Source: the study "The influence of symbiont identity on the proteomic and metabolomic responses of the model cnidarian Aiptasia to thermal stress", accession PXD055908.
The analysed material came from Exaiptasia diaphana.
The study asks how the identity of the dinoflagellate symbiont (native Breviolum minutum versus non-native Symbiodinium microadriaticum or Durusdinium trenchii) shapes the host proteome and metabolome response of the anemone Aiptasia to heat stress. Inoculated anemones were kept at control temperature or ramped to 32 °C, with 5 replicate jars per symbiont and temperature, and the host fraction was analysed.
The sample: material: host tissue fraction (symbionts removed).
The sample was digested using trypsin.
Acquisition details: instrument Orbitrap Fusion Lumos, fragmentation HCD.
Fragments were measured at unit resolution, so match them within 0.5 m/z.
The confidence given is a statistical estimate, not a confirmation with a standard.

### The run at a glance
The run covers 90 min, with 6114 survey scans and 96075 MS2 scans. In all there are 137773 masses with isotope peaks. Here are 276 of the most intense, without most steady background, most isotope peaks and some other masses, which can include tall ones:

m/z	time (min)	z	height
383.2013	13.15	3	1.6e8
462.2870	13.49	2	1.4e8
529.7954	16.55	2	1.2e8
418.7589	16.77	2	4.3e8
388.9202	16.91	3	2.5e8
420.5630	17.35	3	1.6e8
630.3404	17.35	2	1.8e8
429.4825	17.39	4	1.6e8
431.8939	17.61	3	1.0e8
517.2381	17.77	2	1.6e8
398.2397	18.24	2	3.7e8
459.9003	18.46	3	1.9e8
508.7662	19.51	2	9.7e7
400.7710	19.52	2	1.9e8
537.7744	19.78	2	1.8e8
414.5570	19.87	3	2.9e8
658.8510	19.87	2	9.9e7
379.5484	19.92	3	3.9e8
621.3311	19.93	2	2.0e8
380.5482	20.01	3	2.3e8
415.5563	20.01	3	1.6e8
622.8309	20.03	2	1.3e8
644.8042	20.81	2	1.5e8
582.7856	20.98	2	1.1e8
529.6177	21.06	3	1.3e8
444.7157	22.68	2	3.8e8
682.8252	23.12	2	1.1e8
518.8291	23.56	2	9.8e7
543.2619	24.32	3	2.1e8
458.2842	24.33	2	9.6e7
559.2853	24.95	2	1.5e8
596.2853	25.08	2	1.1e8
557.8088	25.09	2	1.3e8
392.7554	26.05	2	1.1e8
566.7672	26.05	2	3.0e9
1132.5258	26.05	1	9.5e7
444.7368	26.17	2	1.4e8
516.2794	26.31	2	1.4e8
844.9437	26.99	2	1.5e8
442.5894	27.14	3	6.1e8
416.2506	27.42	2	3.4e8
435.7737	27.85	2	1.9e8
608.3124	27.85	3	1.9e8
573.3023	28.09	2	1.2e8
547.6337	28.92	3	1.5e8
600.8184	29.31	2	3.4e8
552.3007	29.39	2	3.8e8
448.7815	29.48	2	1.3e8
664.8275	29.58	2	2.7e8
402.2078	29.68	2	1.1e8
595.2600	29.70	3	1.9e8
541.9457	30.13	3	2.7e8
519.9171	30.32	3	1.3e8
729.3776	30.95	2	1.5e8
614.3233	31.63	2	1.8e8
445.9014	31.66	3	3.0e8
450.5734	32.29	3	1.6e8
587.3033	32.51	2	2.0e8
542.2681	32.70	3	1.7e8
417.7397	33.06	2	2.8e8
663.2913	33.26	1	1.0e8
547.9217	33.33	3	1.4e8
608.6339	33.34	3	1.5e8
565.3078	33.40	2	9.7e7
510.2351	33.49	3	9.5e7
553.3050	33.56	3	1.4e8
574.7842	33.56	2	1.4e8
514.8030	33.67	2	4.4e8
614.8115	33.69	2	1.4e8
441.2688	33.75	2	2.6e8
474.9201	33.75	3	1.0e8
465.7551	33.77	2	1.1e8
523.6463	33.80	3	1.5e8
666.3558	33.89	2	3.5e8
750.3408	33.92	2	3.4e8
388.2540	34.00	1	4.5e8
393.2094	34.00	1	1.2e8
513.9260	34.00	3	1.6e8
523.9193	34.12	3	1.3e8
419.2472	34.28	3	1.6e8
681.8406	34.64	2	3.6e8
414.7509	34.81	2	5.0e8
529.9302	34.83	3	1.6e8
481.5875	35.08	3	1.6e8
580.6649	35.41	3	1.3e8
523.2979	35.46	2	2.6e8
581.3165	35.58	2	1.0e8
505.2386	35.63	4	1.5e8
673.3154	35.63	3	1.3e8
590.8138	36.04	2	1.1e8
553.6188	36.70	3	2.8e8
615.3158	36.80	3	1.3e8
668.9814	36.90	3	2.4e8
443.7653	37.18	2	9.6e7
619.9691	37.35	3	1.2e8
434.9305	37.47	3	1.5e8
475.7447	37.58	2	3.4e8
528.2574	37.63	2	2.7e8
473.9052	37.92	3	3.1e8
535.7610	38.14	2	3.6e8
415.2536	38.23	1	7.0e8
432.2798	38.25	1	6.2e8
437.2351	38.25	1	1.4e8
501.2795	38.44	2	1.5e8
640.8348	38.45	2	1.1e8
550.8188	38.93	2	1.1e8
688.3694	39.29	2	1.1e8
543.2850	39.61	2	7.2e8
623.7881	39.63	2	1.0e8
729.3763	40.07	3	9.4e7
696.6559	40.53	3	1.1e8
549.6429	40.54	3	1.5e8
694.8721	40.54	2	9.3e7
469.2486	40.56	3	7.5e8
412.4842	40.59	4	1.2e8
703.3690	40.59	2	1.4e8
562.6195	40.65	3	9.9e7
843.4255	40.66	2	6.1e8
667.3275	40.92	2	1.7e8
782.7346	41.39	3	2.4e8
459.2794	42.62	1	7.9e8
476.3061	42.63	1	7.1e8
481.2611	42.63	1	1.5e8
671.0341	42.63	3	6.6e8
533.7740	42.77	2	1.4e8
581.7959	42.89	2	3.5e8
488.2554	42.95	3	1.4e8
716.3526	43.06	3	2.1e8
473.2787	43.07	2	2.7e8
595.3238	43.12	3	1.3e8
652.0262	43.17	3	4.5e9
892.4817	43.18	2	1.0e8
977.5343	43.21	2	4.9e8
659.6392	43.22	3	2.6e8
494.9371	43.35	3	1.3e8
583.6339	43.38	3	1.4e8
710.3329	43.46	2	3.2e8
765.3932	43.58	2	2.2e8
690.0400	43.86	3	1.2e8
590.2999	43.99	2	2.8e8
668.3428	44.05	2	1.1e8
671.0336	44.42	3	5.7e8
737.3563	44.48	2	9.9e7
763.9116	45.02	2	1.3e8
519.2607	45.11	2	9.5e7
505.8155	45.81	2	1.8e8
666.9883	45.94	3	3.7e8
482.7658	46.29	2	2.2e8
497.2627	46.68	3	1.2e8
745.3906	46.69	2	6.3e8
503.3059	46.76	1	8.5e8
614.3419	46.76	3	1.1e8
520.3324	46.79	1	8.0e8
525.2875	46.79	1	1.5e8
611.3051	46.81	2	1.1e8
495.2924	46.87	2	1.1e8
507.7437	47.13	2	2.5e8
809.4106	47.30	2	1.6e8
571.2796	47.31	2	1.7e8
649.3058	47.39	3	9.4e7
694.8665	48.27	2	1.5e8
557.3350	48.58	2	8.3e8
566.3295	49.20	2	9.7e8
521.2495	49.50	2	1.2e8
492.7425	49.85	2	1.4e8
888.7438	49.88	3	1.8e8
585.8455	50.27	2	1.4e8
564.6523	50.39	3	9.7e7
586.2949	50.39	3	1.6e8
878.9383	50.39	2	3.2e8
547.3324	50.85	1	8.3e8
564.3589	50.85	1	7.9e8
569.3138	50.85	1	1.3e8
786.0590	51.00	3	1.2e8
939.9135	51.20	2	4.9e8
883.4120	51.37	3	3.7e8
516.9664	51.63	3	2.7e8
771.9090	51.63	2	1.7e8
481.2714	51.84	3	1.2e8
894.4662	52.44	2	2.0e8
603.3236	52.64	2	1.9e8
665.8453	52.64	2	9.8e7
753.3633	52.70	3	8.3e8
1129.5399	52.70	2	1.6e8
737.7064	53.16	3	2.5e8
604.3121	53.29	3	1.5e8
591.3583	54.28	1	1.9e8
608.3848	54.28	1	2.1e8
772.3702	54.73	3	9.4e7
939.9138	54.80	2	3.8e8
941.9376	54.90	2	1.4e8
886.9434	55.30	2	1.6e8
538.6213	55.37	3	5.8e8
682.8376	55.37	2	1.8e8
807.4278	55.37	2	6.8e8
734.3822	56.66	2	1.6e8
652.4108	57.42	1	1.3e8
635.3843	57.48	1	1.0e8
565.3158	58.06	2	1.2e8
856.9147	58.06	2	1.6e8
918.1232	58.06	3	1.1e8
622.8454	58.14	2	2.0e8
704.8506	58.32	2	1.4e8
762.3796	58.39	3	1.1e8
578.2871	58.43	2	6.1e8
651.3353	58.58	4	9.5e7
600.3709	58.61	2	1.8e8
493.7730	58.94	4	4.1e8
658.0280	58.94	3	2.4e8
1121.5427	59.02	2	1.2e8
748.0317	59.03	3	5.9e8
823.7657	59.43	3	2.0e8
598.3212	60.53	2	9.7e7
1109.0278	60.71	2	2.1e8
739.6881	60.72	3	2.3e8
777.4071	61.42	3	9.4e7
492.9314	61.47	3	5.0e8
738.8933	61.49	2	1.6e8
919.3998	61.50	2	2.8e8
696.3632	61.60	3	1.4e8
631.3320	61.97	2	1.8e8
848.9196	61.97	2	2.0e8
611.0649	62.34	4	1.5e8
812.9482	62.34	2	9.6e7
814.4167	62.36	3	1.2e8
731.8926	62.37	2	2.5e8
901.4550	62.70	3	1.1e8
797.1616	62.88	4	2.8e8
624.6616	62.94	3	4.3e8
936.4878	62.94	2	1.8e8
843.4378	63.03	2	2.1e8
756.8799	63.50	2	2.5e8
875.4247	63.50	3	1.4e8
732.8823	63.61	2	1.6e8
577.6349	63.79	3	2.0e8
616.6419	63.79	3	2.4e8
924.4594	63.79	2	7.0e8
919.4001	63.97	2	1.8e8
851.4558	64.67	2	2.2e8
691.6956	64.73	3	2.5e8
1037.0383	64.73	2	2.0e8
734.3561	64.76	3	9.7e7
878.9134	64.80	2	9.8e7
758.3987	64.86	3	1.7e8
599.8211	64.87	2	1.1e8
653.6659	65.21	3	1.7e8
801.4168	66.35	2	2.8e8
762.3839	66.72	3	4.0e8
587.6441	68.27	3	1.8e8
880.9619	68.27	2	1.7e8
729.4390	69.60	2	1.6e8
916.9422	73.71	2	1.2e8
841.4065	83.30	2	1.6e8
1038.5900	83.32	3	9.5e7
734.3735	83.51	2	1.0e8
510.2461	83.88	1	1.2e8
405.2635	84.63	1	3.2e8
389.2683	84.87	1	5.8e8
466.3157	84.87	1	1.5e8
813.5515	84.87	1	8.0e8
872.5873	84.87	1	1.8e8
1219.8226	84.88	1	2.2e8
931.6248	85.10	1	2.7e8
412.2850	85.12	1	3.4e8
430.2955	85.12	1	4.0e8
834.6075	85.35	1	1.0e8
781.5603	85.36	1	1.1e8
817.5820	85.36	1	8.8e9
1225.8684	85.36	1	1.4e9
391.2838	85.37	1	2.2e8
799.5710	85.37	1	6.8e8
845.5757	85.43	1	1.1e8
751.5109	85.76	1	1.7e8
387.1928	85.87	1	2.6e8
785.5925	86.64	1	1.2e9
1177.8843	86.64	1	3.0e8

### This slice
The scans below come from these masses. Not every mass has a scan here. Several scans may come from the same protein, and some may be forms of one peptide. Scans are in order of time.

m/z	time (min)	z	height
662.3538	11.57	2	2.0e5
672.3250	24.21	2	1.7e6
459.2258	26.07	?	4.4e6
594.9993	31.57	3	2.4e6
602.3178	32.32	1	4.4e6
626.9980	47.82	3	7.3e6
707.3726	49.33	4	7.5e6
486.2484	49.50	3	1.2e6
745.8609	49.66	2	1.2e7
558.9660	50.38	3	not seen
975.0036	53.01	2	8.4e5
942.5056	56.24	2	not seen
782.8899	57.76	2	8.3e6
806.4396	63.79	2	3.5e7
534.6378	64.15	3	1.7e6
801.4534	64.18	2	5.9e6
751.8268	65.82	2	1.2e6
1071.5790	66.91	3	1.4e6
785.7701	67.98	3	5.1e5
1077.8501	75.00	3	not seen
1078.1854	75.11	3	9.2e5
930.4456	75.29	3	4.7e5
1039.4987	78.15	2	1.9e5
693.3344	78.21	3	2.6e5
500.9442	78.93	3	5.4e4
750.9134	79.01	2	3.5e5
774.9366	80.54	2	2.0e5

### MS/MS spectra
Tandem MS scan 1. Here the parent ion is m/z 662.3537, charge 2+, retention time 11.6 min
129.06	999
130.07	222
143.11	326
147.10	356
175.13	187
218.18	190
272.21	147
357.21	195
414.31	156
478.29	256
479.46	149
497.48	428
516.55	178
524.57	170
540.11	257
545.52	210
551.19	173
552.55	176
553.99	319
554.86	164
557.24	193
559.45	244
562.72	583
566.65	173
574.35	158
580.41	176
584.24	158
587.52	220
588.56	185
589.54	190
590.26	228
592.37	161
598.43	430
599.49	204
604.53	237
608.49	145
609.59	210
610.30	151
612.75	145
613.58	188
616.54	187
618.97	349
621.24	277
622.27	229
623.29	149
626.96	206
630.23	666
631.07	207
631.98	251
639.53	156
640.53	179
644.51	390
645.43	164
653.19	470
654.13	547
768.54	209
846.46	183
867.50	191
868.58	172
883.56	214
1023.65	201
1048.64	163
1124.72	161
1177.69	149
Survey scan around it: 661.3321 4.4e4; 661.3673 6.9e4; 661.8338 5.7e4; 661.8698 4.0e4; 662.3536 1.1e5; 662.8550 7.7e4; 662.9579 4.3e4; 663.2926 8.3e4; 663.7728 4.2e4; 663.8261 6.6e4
First choice: KALQDGHENLAK
Estimated confidence: high
Could also be: n/a
Protein: SH3 domain-containing protein (A0A913Y147)
Assigned peaks:
129.06	y1-H2O
147.10	y1
218.18	y2
497.48	b9 2+ or y9-H2O 2+
553.99	b10 2+ or y10-H2O 2+
557.24	y5-NH3
562.72	y10 2+
574.35	y5
589.54	b11 2+ or y11-H2O 2+
598.43	y11 2+
653.19	p-H2O 2+
768.54	y7
883.56	y8
1124.72	y10
1177.69	b11

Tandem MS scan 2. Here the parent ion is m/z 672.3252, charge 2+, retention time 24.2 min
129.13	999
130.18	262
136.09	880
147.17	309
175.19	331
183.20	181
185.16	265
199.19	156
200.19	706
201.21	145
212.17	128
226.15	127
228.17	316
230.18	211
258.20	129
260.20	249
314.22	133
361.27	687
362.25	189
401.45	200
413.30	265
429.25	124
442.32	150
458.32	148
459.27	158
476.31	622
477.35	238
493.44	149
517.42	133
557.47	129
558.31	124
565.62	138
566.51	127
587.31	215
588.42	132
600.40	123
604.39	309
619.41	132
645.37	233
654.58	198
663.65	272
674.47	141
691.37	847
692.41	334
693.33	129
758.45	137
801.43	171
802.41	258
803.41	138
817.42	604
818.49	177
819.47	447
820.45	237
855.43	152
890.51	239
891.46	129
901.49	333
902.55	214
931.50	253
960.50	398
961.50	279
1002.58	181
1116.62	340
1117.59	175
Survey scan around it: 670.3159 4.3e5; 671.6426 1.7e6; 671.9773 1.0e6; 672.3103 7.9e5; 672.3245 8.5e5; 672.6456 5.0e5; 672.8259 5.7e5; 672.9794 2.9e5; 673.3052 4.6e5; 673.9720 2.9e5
First choice: NLGQNPTDDEIK
Estimated confidence: high
Could also be: n/a
Protein: EF-hand domain-containing protein (A0A913Y7F0)
Assigned peaks:
129.13	y1-H2O
147.17	y1
200.19	a2
228.17	b2
260.20	y2
413.30	b4
619.41	y5
663.65	p-H2O 2+
817.42	y7
818.49	y7 13C
931.50	y8
1116.62	y10
1117.59	y10 13C

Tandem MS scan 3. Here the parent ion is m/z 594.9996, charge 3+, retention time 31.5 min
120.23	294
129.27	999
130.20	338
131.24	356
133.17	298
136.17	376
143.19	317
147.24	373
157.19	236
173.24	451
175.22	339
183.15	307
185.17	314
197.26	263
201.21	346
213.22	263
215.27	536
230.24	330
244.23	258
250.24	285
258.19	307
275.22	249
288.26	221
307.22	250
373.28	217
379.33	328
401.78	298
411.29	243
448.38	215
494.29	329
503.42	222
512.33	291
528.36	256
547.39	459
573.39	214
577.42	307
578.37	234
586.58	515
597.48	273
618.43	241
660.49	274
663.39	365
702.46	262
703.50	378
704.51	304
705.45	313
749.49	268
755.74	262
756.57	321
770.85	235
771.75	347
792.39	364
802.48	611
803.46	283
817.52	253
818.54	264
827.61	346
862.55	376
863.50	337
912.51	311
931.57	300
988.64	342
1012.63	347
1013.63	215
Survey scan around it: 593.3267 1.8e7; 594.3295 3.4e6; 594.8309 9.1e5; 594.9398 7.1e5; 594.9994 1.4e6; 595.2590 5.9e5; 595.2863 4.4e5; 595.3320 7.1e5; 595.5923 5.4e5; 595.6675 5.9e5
First choice: ELGTEIKPIPSDIDKK
Estimated confidence: high
Could also be: n/a
Protein: RNA helicase (A0A913X5H2)
Assigned peaks:
129.27	y1-H2O
147.24	y1
215.27	a2
275.22	y2
373.28	y3-NH3 or a4
401.78	y7 2+
503.42	y4
512.33	b5-H2O
618.43	y5
705.45	y6
770.85	y14 2+
802.48	y7
803.46	y7 13C
827.61	y15 2+
1012.63	y9
1013.63	y9 13C

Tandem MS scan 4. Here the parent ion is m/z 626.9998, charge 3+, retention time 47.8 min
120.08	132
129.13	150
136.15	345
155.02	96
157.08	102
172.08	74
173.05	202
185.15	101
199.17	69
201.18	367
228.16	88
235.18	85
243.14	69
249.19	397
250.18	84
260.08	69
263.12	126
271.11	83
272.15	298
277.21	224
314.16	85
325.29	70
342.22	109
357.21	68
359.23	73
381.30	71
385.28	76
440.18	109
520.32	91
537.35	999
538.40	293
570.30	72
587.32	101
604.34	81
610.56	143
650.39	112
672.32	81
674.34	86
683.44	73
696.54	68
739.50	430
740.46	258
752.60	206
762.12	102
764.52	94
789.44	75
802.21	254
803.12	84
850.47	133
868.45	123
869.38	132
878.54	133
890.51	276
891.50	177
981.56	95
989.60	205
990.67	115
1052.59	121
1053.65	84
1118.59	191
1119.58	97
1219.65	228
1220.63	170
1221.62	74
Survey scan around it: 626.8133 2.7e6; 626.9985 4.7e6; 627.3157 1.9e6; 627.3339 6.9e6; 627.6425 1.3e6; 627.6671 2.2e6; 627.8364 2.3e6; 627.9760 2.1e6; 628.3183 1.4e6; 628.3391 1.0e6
First choice: IYVGNLTEVTDEEKLR
Estimated confidence: high
Could also be: n/a
Protein: RRM domain-containing protein (A0A913YY17)
Assigned peaks:
136.15	immonium Y
157.08	y1-H2O
249.19	a2
277.21	b2
359.23	b3-NH3
381.30	b7 2+
610.56	y10 2+
674.34	y5
752.60	y13 2+
789.44	y6
802.21	y14 2+
890.51	y7 or b8
989.60	y8 or b9
1118.59	y9
1119.58	y9 13C
1219.65	y10
1220.63	y10 13C

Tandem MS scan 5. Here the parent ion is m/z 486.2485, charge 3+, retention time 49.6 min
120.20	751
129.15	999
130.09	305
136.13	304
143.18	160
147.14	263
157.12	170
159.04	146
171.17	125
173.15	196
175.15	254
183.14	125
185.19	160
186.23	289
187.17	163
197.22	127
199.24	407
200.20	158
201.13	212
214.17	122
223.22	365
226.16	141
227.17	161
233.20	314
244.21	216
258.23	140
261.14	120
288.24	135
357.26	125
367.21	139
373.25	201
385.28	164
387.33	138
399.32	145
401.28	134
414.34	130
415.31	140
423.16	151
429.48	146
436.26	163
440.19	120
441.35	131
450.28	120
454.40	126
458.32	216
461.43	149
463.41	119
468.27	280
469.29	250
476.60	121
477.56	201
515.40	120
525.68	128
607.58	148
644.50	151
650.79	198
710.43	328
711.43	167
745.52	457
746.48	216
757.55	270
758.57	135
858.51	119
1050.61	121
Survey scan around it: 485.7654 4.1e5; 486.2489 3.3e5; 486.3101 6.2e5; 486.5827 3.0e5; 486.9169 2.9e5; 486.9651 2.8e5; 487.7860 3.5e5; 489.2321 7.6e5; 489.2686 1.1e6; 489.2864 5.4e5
First choice: GVSYEDELKAAFK
Estimated confidence: high
Could also be: n/a
Protein: EF-hand domain-containing protein (A0A913Y7F0)
Assigned peaks:
120.20	immonium F
129.15	a2 or y1-H2O
136.13	immonium Y
147.14	y1
157.12	b2
226.16	b3-H2O
244.21	b3
436.26	y4
461.43	y8 2+
525.68	y9 2+
607.58	y10 2+
650.79	y11 2+
1050.61	y9

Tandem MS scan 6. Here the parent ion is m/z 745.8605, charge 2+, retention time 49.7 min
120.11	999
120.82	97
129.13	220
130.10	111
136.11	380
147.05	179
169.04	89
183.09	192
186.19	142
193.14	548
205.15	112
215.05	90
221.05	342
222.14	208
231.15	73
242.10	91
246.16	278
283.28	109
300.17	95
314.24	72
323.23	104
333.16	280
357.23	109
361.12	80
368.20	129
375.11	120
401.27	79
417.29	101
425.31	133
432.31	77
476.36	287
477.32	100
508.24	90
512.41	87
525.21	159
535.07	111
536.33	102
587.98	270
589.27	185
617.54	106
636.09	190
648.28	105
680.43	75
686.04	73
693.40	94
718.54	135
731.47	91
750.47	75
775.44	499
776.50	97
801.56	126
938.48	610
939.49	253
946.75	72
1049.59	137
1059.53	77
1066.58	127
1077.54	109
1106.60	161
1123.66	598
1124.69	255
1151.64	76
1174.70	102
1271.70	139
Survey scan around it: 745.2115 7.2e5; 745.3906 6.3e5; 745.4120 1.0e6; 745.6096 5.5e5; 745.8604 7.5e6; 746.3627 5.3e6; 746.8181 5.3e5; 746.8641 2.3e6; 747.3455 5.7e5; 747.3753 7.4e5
First choice: GYFGQYGEITEVK
Estimated confidence: high
Could also be: n/a
Protein: RRM domain-containing protein (A0A913YY17)
Assigned peaks:
120.11	immonium F
129.13	y1-H2O
136.11	immonium Y
147.05	y1
193.14	a2
221.05	b2
246.16	y2
357.23	y3-H2O
368.20	b3
375.11	y3
425.31	b4
476.36	y4
477.32	y4 13C
525.21	a5
536.33	b5-NH3
589.27	y5
636.09	y11 2+
718.54	y6
775.44	y7
776.50	y7 13C
938.48	y8
939.49	y8 13C
1049.59	y9-NH3
1066.58	y9
1106.60	y10-NH3
1123.66	y10
1124.69	y10 13C

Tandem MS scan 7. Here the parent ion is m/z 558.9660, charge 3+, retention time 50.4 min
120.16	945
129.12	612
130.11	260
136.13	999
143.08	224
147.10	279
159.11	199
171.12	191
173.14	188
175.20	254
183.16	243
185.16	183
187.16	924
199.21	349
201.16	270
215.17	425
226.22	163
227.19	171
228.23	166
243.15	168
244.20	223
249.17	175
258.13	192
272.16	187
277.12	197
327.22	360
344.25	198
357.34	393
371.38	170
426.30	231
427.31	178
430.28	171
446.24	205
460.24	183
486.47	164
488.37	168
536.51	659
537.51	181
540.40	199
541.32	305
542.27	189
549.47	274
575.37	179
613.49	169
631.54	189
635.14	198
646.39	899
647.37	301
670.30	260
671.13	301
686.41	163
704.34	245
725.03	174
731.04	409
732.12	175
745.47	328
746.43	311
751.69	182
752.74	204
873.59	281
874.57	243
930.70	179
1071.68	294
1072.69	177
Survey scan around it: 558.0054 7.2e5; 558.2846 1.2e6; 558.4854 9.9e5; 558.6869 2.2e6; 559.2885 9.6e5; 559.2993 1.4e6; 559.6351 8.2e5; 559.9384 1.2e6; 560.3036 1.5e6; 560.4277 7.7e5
First choice: DVEFLPTKVPYNPR
Estimated confidence: high
Could also be: n/a
Protein: Acetyl-CoA carboxylase (A0A913XDL4)
Assigned peaks:
120.16	immonium F
136.13	immonium Y
175.20	y1
187.16	a2
215.17	b2
272.16	y2
344.25	b3
536.51	y9 2+
549.47	y4
646.39	y5
647.37	y5 13C
731.04	y12 2+
745.47	y6
873.59	y7
930.70	b8
1071.68	y9
1072.69	y9 13C

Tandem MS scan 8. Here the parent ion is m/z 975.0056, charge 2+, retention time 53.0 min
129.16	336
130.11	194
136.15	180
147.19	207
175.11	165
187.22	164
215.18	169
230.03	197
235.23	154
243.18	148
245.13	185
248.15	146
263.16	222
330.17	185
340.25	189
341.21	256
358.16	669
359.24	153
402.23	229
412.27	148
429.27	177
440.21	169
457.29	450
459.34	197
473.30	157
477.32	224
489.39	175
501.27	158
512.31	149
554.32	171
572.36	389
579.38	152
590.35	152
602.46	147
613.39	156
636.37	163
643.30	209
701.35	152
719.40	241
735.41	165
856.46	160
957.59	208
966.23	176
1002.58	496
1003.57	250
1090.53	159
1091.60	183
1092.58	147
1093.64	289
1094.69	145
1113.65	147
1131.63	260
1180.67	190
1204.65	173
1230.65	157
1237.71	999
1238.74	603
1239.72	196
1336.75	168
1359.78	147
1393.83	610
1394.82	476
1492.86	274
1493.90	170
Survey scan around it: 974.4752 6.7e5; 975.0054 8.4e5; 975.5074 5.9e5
First choice: DNQVVGVGSGSTIVYAVQR
Estimated confidence: high
Could also be: n/a
Protein: ribose-5-phosphate isomerase (A0A913X1C8)
Assigned peaks:
136.15	immonium Y
175.11	y1
230.03	b2
330.17	a3
340.25	b3-H2O
341.21	b3-NH3
358.16	b3
359.24	b3 13C
402.23	y3
429.27	a4
440.21	b4-NH3
457.29	b4
473.30	y4
613.39	b6
636.37	y5
735.41	y6
856.46	b9
966.23	p-H2O 2+
1093.64	y10
1094.69	y10 13C
1180.67	y11
1237.71	y12
1238.74	y12 13C
1336.75	y13
1393.83	y14
1394.82	y14 13C
1492.86	y15
1493.90	y15 13C

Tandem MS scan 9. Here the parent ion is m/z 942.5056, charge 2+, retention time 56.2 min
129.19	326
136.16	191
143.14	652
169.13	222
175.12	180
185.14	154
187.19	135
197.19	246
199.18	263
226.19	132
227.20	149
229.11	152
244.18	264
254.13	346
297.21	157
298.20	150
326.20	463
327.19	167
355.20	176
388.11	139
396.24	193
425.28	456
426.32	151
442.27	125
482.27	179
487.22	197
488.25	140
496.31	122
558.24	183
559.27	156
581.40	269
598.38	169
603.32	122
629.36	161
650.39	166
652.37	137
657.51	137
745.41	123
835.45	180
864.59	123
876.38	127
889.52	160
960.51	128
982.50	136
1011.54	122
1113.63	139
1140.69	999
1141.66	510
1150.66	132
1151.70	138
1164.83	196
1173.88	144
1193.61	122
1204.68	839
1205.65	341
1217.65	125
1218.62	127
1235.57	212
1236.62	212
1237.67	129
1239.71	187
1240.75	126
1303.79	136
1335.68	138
First choice: GVPVEVVPM[Oxidation]AYQPVLNR
Estimated confidence: medium
Could also be: n/a
Protein: ribose-5-phosphate isomerase (A0A913X1C8), if the peptide is right
Assigned peaks:
129.19	a2
136.16	immonium Y
175.12	y1
226.19	a3
254.13	b3
482.27	b5
581.40	b6
598.38	y5
652.37	a7 or y11 2+
864.59	y15 2+
889.52	y7
960.51	y8
1204.68	y10
1205.65	y10 13C
1303.79	y11

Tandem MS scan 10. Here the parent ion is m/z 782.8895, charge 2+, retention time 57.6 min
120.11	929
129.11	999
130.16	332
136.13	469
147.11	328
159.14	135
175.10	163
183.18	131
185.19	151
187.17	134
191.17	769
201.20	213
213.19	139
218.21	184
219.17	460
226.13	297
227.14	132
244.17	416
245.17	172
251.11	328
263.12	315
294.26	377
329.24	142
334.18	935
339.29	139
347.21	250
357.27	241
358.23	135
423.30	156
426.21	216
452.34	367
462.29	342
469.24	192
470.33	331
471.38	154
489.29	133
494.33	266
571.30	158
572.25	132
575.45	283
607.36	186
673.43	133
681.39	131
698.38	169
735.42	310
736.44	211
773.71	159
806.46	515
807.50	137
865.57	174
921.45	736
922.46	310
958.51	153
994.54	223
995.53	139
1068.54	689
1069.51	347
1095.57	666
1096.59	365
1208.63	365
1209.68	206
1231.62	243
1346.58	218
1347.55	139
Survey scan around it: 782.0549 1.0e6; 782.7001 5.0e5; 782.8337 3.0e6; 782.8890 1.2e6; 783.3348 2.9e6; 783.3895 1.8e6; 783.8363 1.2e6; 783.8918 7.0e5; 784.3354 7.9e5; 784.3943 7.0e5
First choice: [Acetyl]-ADKLTEEEIAEFK
Estimated confidence: high
Could also be: n/a
Protein: EF-hand domain-containing protein (A0A913Y7F0)
Assigned peaks:
120.11	immonium F
129.11	y1-H2O
147.11	y1
201.20	a2
294.26	y2
329.24	a3
339.29	b3-H2O
357.27	b3
423.30	y3
452.34	b4-H2O
470.33	b4
494.33	y4
571.30	b5
607.36	y5
736.44	y6
865.57	y7
958.51	b8
994.54	y8
995.53	y8 13C
1095.57	y9
1096.59	y9 13C
1208.63	y10
1209.68	y10 13C

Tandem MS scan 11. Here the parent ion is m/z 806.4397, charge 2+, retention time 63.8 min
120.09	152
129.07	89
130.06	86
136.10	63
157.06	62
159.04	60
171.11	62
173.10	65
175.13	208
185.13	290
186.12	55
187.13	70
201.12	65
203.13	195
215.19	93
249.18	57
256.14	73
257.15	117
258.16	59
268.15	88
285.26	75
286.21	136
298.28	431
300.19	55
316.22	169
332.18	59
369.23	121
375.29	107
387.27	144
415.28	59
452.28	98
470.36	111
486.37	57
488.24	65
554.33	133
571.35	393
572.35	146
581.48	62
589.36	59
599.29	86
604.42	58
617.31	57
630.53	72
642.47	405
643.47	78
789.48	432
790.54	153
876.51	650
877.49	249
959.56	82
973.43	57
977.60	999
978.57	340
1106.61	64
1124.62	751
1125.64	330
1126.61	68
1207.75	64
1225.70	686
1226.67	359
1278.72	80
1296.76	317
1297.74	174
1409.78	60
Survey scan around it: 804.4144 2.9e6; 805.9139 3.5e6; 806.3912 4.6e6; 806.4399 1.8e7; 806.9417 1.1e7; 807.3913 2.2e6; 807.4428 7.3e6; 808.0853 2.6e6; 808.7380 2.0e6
First choice: TTLATFTSFAPVSIR
Estimated confidence: high
Could also be: n/a
Protein: RRM domain-containing protein (A0A913YY17)
Assigned peaks:
120.09	immonium F
157.06	y1-H2O
175.13	y1 or a2
185.13	b2-H2O
203.13	b2
298.28	b3-H2O
316.22	b3
369.23	b4-H2O
375.29	y3
387.27	b4
470.36	b5-H2O
488.24	b5
554.33	y5-NH3
571.35	y5
572.35	y5 13C
604.42	y11-H2O 2+
617.31	b6-H2O
642.47	y6
643.47	y6 13C
789.48	y7
790.54	y7 13C
876.51	y8
877.49	y8 13C
959.56	y9-H2O
977.60	y9
978.57	y9 13C
1106.61	y10-H2O
1124.62	y10
1125.64	y10 13C
1207.75	y11-H2O
1225.70	y11
1226.67	y11 13C
1278.72	y12-H2O
1296.76	y12
1297.74	y12 13C

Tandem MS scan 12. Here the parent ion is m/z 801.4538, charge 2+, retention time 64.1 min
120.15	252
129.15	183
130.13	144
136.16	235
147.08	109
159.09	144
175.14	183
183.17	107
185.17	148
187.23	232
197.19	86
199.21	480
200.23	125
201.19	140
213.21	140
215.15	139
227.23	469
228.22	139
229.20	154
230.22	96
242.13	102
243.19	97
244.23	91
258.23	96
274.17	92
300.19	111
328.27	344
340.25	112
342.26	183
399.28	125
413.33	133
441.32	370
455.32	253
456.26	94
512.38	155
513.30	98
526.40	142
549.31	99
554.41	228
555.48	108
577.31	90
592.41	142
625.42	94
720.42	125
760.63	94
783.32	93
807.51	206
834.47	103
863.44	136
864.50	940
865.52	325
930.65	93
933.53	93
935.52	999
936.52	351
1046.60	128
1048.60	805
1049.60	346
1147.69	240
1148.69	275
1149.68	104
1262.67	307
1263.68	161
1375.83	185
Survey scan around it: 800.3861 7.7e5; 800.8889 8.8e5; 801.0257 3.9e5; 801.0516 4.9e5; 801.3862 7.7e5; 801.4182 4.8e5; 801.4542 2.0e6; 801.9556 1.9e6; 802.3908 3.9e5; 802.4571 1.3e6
First choice: LIIDVLAGSQGNFVR
Estimated confidence: high
Could also be: n/a
Protein: glucose-6-phosphate dehydrogenase (NADP(+)) (A0A913XUC5)
Assigned peaks:
120.15	immonium F
175.14	y1
199.21	a2
227.23	b2
274.17	y2
340.25	b3
455.32	b4
456.26	b4 13C
526.40	a5
554.41	b5
555.48	b5 13C
592.41	y5
720.42	y6
807.51	y7
864.50	y8
865.52	y8 13C
935.52	y9
936.52	y9 13C
1048.60	y10
1049.60	y10 13C
1147.69	y11
1262.67	y12
1263.68	y12 13C
1375.83	y13

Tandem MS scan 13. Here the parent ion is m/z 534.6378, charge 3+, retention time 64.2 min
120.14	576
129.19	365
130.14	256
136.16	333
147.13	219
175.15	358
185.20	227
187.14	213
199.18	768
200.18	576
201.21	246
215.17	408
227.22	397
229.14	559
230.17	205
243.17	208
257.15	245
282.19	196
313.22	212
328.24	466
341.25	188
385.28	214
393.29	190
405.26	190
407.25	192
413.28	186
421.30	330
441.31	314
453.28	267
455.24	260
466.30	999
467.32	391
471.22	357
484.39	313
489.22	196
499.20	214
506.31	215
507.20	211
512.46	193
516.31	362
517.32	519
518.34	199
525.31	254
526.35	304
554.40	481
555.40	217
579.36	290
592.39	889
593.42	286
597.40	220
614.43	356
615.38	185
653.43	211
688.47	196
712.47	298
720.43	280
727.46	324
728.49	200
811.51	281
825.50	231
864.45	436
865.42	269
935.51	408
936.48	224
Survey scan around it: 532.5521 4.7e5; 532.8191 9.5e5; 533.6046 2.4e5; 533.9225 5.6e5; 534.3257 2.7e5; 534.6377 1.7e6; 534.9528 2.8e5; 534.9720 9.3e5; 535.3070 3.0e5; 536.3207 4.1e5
The same neutral mass as scan 12, at another charge and at about the same time. Recurring here: scan 12's b2, b4, b5, y1, y5, y6, y8 and y9.
First choice: LIIDVLAGSQGNFVR
Estimated confidence: high
Could also be: n/a
Protein: glucose-6-phosphate dehydrogenase (NADP(+)) (A0A913XUC5)
Assigned peaks:
120.14	immonium F
175.15	y1
199.18	a2
227.22	b2
421.30	y3
455.24	b4
517.32	y4-H2O
554.40	b5
555.40	b5 13C
592.39	y5
593.42	y5 13C
688.47	y13 2+
720.43	y6
864.45	y8
865.42	y8 13C
935.51	y9
936.48	y9 13C

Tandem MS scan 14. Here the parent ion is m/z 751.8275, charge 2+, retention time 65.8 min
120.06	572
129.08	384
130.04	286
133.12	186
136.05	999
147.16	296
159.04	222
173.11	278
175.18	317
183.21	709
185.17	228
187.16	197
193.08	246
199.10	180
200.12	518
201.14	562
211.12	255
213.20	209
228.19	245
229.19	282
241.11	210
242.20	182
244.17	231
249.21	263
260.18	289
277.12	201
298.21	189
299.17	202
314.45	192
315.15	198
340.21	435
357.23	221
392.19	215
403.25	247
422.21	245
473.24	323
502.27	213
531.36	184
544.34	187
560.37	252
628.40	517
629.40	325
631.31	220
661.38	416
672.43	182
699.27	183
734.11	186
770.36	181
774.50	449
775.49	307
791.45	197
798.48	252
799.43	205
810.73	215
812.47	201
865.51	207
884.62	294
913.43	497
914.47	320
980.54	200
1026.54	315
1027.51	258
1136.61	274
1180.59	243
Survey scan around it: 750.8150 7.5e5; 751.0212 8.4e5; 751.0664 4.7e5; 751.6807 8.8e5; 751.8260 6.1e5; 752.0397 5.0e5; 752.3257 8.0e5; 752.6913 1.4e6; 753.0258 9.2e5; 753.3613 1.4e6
First choice: DGSGC[Carbamidomethyl]IDFDEFLK
Estimated confidence: fairly high
Could also be: n/a
Protein: EF-hand domain-containing protein (A0A913Y7F0)
Assigned peaks:
120.06	immonium F
129.08	y1-H2O
147.16	y1
173.11	b2
260.18	b3 or y2
299.17	b4-H2O
798.48	y6
913.43	y7
914.47	y7 13C
1026.54	y8
1027.51	y8 13C

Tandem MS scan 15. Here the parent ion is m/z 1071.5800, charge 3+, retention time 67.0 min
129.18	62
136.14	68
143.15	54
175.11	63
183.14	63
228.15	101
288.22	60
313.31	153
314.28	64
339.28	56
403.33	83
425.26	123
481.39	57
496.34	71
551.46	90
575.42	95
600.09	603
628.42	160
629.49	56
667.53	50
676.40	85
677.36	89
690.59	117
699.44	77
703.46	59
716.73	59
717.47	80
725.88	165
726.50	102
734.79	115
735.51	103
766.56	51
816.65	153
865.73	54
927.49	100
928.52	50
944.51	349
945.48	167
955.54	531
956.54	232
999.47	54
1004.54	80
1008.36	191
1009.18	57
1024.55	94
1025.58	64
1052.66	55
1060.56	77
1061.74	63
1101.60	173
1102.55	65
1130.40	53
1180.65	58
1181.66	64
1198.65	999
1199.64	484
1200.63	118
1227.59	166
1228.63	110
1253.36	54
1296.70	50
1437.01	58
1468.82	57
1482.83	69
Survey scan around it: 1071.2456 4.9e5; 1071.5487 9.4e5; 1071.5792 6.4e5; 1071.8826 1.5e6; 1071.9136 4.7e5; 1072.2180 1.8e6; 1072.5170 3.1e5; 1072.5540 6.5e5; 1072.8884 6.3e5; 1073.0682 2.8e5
First choice: LGGIPIGVIAAETRPVEVVIPADPGNPESDTK selected as M+1
Estimated confidence: medium
Could also be: ILLSTPSSRELRC[Carbamidomethyl]QGISLQGANLSNLDLR selected as M+1 - very low
More than one sequence is compatible with the scan.
Protein: Acetyl-CoA carboxylase (A0A913XDL4), if the peptide is right
Assigned peaks (best match):
129.18	y1-H2O
143.15	a2
228.15	b3
313.31	a4
551.46	b6
676.40	y6
927.49	y9-NH3 or b19-H2O 2+
944.51	y9
945.48	y9 13C
1130.40	y11
1227.59	y12
1228.63	y12 13C
1253.36	y24 2+
1482.83	b30 2+

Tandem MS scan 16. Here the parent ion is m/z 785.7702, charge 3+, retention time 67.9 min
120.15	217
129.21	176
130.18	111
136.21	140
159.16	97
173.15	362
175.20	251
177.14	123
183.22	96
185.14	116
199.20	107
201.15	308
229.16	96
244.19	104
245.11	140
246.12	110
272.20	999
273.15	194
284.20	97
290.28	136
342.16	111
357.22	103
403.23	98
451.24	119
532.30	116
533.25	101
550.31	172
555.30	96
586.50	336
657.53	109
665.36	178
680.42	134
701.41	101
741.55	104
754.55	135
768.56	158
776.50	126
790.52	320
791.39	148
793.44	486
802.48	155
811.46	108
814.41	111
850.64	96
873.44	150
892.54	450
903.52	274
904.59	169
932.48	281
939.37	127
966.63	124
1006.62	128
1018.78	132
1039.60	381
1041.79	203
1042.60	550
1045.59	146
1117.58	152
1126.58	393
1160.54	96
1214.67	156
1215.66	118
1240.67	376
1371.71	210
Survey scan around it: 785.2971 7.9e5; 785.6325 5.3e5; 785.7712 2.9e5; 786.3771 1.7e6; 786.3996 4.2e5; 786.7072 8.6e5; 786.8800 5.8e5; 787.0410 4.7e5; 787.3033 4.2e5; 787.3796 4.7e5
First choice: IASTIVAQTVGVPTLPWSGSELK selected as M+1
Estimated confidence: low
Could also be: n/a
Protein: Acetyl-CoA carboxylase (A0A913XDL4), if the peptide is right
Assigned peaks:
129.21	y1-H2O
159.16	immonium W
185.14	b2
244.19	a3
272.20	b3
657.53	y12 2+
903.52	y8
904.59	y8 13C
966.63	b10-H2O
1117.58	y10
1214.67	y11
1215.66	y11 13C

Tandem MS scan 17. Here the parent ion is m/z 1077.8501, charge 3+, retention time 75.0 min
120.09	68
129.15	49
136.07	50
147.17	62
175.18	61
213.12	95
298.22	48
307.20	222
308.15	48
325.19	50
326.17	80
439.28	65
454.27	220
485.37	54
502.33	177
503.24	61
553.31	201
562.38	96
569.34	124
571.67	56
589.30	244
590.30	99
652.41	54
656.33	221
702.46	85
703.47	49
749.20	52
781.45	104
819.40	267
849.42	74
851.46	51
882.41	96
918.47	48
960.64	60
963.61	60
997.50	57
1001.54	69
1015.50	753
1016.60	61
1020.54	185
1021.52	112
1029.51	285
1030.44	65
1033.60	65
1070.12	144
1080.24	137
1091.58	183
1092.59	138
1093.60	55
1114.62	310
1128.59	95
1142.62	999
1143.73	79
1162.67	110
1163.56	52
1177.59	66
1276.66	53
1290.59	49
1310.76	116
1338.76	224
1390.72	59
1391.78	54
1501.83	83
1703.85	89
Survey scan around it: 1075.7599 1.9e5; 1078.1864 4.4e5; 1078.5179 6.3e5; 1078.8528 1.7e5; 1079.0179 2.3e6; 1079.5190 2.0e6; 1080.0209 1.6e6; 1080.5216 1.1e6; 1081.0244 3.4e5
First choice: SAVDQC[Carbamidomethyl]VAEC[Carbamidomethyl]GLPDIIINNAAGNFISPTER
Estimated confidence: fairly high
Could also be: n/a
Protein: 2,4-dienoyl-CoA reductase (A0A913WS86)
Assigned peaks:
120.09	immonium F
175.18	y1
502.33	y4
503.24	y4 13C
589.30	y5
590.30	y5 13C
702.46	y6
703.47	y6 13C
849.42	y7
960.64	b9
963.61	y8
1020.54	y9
1021.52	y9 13C
1091.58	y10
1092.59	y10 13C
1162.67	y11
1163.56	y11 13C
1177.59	b11
1276.66	y12
1290.59	b12
1390.72	y13
1391.78	y13 13C

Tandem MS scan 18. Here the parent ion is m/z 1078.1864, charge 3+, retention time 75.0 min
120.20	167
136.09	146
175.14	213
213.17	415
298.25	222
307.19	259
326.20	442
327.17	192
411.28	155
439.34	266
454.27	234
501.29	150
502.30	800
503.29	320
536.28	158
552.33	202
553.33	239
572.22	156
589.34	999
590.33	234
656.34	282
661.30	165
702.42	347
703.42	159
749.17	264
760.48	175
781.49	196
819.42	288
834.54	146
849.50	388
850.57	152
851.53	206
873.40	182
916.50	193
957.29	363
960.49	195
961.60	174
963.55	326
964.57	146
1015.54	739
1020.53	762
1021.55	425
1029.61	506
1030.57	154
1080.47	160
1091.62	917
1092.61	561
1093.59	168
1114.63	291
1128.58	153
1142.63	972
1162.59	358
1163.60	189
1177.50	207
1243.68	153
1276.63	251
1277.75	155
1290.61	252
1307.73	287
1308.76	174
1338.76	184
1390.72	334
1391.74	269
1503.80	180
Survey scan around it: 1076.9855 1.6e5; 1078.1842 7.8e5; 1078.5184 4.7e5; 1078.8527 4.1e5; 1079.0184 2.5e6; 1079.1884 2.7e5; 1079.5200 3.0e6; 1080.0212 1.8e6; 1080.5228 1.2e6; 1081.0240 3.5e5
First choice: SAVDQC[Carbamidomethyl]VAEC[Carbamidomethyl]GLPDIIINNAAGNFISPTER selected as M+1
Estimated confidence: high
Could also be: n/a
Protein: 2,4-dienoyl-CoA reductase (A0A913WS86)
Assigned peaks:
120.20	immonium F
175.14	y1
501.29	b5
502.30	y4
503.29	y4 13C
572.22	y5-NH3
589.34	y5
590.33	y5 13C
661.30	b6
702.42	y6
703.42	y6 13C
760.48	b7
849.50	y7
850.57	y7 13C
960.49	b9
963.55	y8
964.57	y8 13C
1020.53	y9
1021.55	y9 13C
1091.62	y10
1092.61	y10 13C
1162.59	y11
1163.60	y11 13C
1177.50	b11
1276.63	y12
1277.75	y12 13C
1290.61	b12
1390.72	y13
1391.74	y13 13C
1503.80	y14

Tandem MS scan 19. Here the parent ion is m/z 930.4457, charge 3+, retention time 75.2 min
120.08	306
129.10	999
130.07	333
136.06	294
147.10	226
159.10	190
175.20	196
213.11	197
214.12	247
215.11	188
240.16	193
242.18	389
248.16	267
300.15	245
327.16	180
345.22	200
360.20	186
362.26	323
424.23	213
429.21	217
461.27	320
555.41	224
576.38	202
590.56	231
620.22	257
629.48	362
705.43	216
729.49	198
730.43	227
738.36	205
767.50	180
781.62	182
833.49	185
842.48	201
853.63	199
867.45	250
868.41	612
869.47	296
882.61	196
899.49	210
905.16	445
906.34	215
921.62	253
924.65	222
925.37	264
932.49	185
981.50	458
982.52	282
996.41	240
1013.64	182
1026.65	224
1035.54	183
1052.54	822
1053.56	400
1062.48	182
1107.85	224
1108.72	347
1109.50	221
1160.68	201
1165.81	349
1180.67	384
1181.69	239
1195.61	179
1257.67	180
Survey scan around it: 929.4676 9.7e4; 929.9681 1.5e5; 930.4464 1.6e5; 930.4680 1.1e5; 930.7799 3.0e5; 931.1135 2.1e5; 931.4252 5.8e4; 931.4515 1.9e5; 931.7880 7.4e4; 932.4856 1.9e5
First choice: [Acetyl]-TSSEKYEELEEELKALYEDVNTK
Estimated confidence: high
Could also be: n/a
Protein: t-SNARE coiled-coil homology domain-containing protein (A0A913X7H0)
Assigned peaks:
129.10	y1-H2O
136.06	immonium Y
147.10	y1
213.11	b2-H2O
248.16	y2
300.15	b3-H2O
345.22	y3-NH3
362.26	y3
429.21	b4-H2O
461.27	y4
555.41	b9 2+
576.38	y5
705.43	y6
738.36	b6
767.50	y13-H2O 2+
867.45	b7
868.41	y7
905.16	b15 2+
924.65	p-H2O 3+
981.50	y8
982.52	y8 13C
996.41	b8
1026.65	y17 2+
1035.54	y9-NH3
1052.54	y9
1053.56	y9 13C
1107.85	b18 2+ or y18 2+
1180.67	y10
1181.69	y10 13C

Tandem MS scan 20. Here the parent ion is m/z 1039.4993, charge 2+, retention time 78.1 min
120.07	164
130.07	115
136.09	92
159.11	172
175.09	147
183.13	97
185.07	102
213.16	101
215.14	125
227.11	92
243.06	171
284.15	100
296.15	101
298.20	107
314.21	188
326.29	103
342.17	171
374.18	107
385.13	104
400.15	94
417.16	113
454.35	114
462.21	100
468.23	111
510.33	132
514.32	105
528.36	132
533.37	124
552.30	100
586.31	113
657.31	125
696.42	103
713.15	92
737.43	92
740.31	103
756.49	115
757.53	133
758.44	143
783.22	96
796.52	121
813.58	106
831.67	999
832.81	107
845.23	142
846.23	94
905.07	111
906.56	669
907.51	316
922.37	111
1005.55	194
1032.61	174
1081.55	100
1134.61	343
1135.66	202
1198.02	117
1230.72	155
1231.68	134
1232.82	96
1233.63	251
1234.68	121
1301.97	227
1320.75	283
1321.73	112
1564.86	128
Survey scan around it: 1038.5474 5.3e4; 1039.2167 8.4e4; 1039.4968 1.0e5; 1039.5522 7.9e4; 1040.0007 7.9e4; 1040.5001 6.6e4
First choice: ADDDPPFSVEVPLC[Carbamidomethyl]TIFR
Estimated confidence: high
Could also be: n/a
Protein: phosphatidylinositol-3,5-bisphosphate 3-phosphatase (A0A913Y6S5)
Assigned peaks:
120.07	immonium F
159.11	a2
175.09	y1
284.15	b3-H2O
417.16	b4
514.32	b5
696.42	y5
740.31	b7-H2O
758.44	b7
783.22	y13 2+
831.67	y14 2+
845.23	b8
846.23	b8 13C
906.56	y7
907.51	y7 13C
1005.55	y8
1134.61	y9
1135.66	y9 13C
1233.63	y10
1234.68	y10 13C
1320.75	y11
1321.73	y11 13C
1564.86	y13

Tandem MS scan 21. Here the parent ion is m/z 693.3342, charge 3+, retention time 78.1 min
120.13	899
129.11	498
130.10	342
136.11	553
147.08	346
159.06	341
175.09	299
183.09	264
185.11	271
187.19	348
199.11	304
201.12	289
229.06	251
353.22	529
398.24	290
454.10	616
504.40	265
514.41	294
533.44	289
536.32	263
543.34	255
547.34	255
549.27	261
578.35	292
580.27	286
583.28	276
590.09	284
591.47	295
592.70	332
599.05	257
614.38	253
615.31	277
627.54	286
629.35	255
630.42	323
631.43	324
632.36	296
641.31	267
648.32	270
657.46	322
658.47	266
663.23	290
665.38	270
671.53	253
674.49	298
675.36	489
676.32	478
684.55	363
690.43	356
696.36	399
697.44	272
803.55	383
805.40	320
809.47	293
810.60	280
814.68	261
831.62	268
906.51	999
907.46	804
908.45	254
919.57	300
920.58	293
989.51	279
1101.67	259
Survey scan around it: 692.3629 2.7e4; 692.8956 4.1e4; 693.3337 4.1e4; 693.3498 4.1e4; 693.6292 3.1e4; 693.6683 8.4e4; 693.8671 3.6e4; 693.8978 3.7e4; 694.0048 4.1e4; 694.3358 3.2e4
The same neutral mass as scan 20, in a different charge state and at about the same time. The peaks in common include scan 20's y1, y5, y7 and y14 2+.
First choice: ADDDPPFSVEVPLC[Carbamidomethyl]TIFR
Estimated confidence: fairly high
Could also be: n/a
Protein: phosphatidylinositol-3,5-bisphosphate 3-phosphatase (A0A913Y6S5)
Assigned peaks:
120.13	immonium F
159.06	a2
175.09	y1
187.19	b2
536.32	y4
583.28	a6
696.36	y5
809.47	y6
831.62	y14 2+
906.51	y7

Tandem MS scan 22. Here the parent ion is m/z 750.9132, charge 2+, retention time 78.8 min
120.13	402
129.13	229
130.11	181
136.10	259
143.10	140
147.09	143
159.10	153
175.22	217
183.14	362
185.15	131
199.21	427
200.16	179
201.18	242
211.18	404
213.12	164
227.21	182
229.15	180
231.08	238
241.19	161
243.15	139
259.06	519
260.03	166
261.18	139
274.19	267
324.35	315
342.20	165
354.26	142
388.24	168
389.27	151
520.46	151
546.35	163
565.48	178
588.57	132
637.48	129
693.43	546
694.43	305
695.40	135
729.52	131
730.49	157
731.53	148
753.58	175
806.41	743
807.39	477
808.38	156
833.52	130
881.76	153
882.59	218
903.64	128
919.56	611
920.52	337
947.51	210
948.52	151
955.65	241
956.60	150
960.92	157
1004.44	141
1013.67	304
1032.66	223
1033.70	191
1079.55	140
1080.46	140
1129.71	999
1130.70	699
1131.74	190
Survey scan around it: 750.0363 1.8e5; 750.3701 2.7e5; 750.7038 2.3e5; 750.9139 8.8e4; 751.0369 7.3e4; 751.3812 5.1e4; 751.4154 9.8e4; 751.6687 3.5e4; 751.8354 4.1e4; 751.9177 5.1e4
First choice: EELPLIIFANWR
Estimated confidence: high
Could also be: n/a
Protein: Acetyl-CoA carboxylase (A0A913XDL4)
Assigned peaks:
120.13	immonium F
159.10	immonium W
175.22	y1
231.08	a2
241.19	b2-H2O
259.06	b2
354.26	b3-H2O
546.35	y4
565.48	y9 2+
693.43	y5
694.43	y5 13C
806.41	y6
807.39	y6 13C
919.56	y7
920.52	y7 13C
955.65	b8
956.60	b8 13C
1032.66	y8
1129.71	y9
1130.70	y9 13C

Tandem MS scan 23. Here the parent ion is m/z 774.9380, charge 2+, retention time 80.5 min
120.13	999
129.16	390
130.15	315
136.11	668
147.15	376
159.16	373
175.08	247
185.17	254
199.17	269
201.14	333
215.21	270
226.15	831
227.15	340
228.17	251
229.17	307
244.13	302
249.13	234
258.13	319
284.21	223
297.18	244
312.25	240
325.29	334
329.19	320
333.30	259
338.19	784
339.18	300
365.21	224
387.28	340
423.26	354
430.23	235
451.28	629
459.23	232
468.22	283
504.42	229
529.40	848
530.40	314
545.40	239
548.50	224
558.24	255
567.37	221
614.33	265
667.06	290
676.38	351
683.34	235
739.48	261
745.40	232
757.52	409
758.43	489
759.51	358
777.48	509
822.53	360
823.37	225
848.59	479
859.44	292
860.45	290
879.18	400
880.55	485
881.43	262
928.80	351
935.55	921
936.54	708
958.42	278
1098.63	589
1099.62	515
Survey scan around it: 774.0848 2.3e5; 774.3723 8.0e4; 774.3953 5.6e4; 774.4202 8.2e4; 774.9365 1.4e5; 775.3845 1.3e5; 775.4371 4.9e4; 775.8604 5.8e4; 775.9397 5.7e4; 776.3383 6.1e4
First choice: [Gln->pyro-Glu]-QILLYSATFPVSVK
Estimated confidence: high
Could also be: n/a
Protein: RNA helicase (A0A913X5H2)
Assigned peaks:
120.13	immonium F
129.16	y1-H2O
136.11	immonium Y
147.15	y1
333.30	y3
338.19	b3
451.28	b4
468.22	y9 2+
529.40	y5
530.40	y5 13C
614.33	b5
676.38	y6
683.34	b6-H2O
777.48	y7
848.59	y8
935.55	y9
936.54	y9 13C
1098.63	y10
1099.62	y10 13C

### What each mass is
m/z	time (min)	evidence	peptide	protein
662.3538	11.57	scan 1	KALQDGHENLAK	SH3 domain-containing protein (A0A913Y147)
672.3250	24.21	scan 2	NLGQNPTDDEIK	EF-hand domain-containing protein (A0A913Y7F0)
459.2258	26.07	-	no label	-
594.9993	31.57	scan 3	ELGTEIKPIPSDIDKK	RNA helicase (A0A913X5H2)
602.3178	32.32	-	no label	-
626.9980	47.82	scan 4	IYVGNLTEVTDEEKLR	RRM domain-containing protein (A0A913YY17)
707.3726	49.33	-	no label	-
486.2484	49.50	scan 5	GVSYEDELKAAFK	EF-hand domain-containing protein (A0A913Y7F0)
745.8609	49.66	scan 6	GYFGQYGEITEVK	RRM domain-containing protein (A0A913YY17)
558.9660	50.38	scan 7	DVEFLPTKVPYNPR	Acetyl-CoA carboxylase (A0A913XDL4)
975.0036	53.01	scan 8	DNQVVGVGSGSTIVYAVQR	ribose-5-phosphate isomerase (A0A913X1C8)
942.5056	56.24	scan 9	GVPVEVVPM[Oxidation]AYQPVLNR (uncertain)	ribose-5-phosphate isomerase (A0A913X1C8), if the peptide is right
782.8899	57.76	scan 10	[Acetyl]-ADKLTEEEIAEFK	EF-hand domain-containing protein (A0A913Y7F0)
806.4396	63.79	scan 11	TTLATFTSFAPVSIR	RRM domain-containing protein (A0A913YY17)
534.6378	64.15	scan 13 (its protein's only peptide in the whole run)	LIIDVLAGSQGNFVR	glucose-6-phosphate dehydrogenase (NADP(+)) (A0A913XUC5) (rests on one peptide)
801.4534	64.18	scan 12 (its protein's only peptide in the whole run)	LIIDVLAGSQGNFVR	glucose-6-phosphate dehydrogenase (NADP(+)) (A0A913XUC5) (rests on one peptide)
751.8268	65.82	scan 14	DGSGC[Carbamidomethyl]IDFDEFLK	EF-hand domain-containing protein (A0A913Y7F0)
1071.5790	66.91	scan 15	LGGIPIGVIAAETRPVEVVIPADPGNPESDTK selected as M+1 (uncertain)	Acetyl-CoA carboxylase (A0A913XDL4), if the peptide is right
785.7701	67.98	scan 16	IASTIVAQTVGVPTLPWSGSELK selected as M+1 (uncertain)	Acetyl-CoA carboxylase (A0A913XDL4), if the peptide is right
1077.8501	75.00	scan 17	SAVDQC[Carbamidomethyl]VAEC[Carbamidomethyl]GLPDIIINNAAGNFISPTER	2,4-dienoyl-CoA reductase (A0A913WS86)
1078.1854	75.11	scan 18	SAVDQC[Carbamidomethyl]VAEC[Carbamidomethyl]GLPDIIINNAAGNFISPTER selected as M+1	2,4-dienoyl-CoA reductase (A0A913WS86)
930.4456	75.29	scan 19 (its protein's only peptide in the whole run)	[Acetyl]-TSSEKYEELEEELKALYEDVNTK	t-SNARE coiled-coil homology domain-containing protein (A0A913X7H0) (rests on one peptide)
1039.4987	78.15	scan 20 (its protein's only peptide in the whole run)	ADDDPPFSVEVPLC[Carbamidomethyl]TIFR	phosphatidylinositol-3,5-bisphosphate 3-phosphatase (A0A913Y6S5) (rests on one peptide)
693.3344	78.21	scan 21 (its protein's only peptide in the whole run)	ADDDPPFSVEVPLC[Carbamidomethyl]TIFR	phosphatidylinositol-3,5-bisphosphate 3-phosphatase (A0A913Y6S5) (rests on one peptide)
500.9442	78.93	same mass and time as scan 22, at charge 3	EELPLIIFANWR	Acetyl-CoA carboxylase (A0A913XDL4)
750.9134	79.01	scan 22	EELPLIIFANWR	Acetyl-CoA carboxylase (A0A913XDL4)
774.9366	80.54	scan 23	[Gln->pyro-Glu]-QILLYSATFPVSVK	RNA helicase (A0A913X5H2)

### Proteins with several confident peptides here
- Scans 2, 5, 10 and 14: 4 peptides of EF-hand domain-containing protein (A0A913Y7F0). These scans cover residues 2-14, 39-50, 59-71 and 79-91 of its 152 residues.
- Scans 3 and 23: 2 peptides of RNA helicase (A0A913X5H2). These scans cover residues 226-239 and 406-421 of its 439 residues.
- Scans 4, 6 and 11: 3 peptides of RRM domain-containing protein (A0A913YY17). These scans cover residues 27-55 and 133-147 of its 324 residues.
- Scans 7 and 22: 2 peptides of Acetyl-CoA carboxylase (A0A913XDL4). These scans cover residues 1770-1783 and 1884-1895 of its 2220 residues. Scans 15 and 16 may belong here too.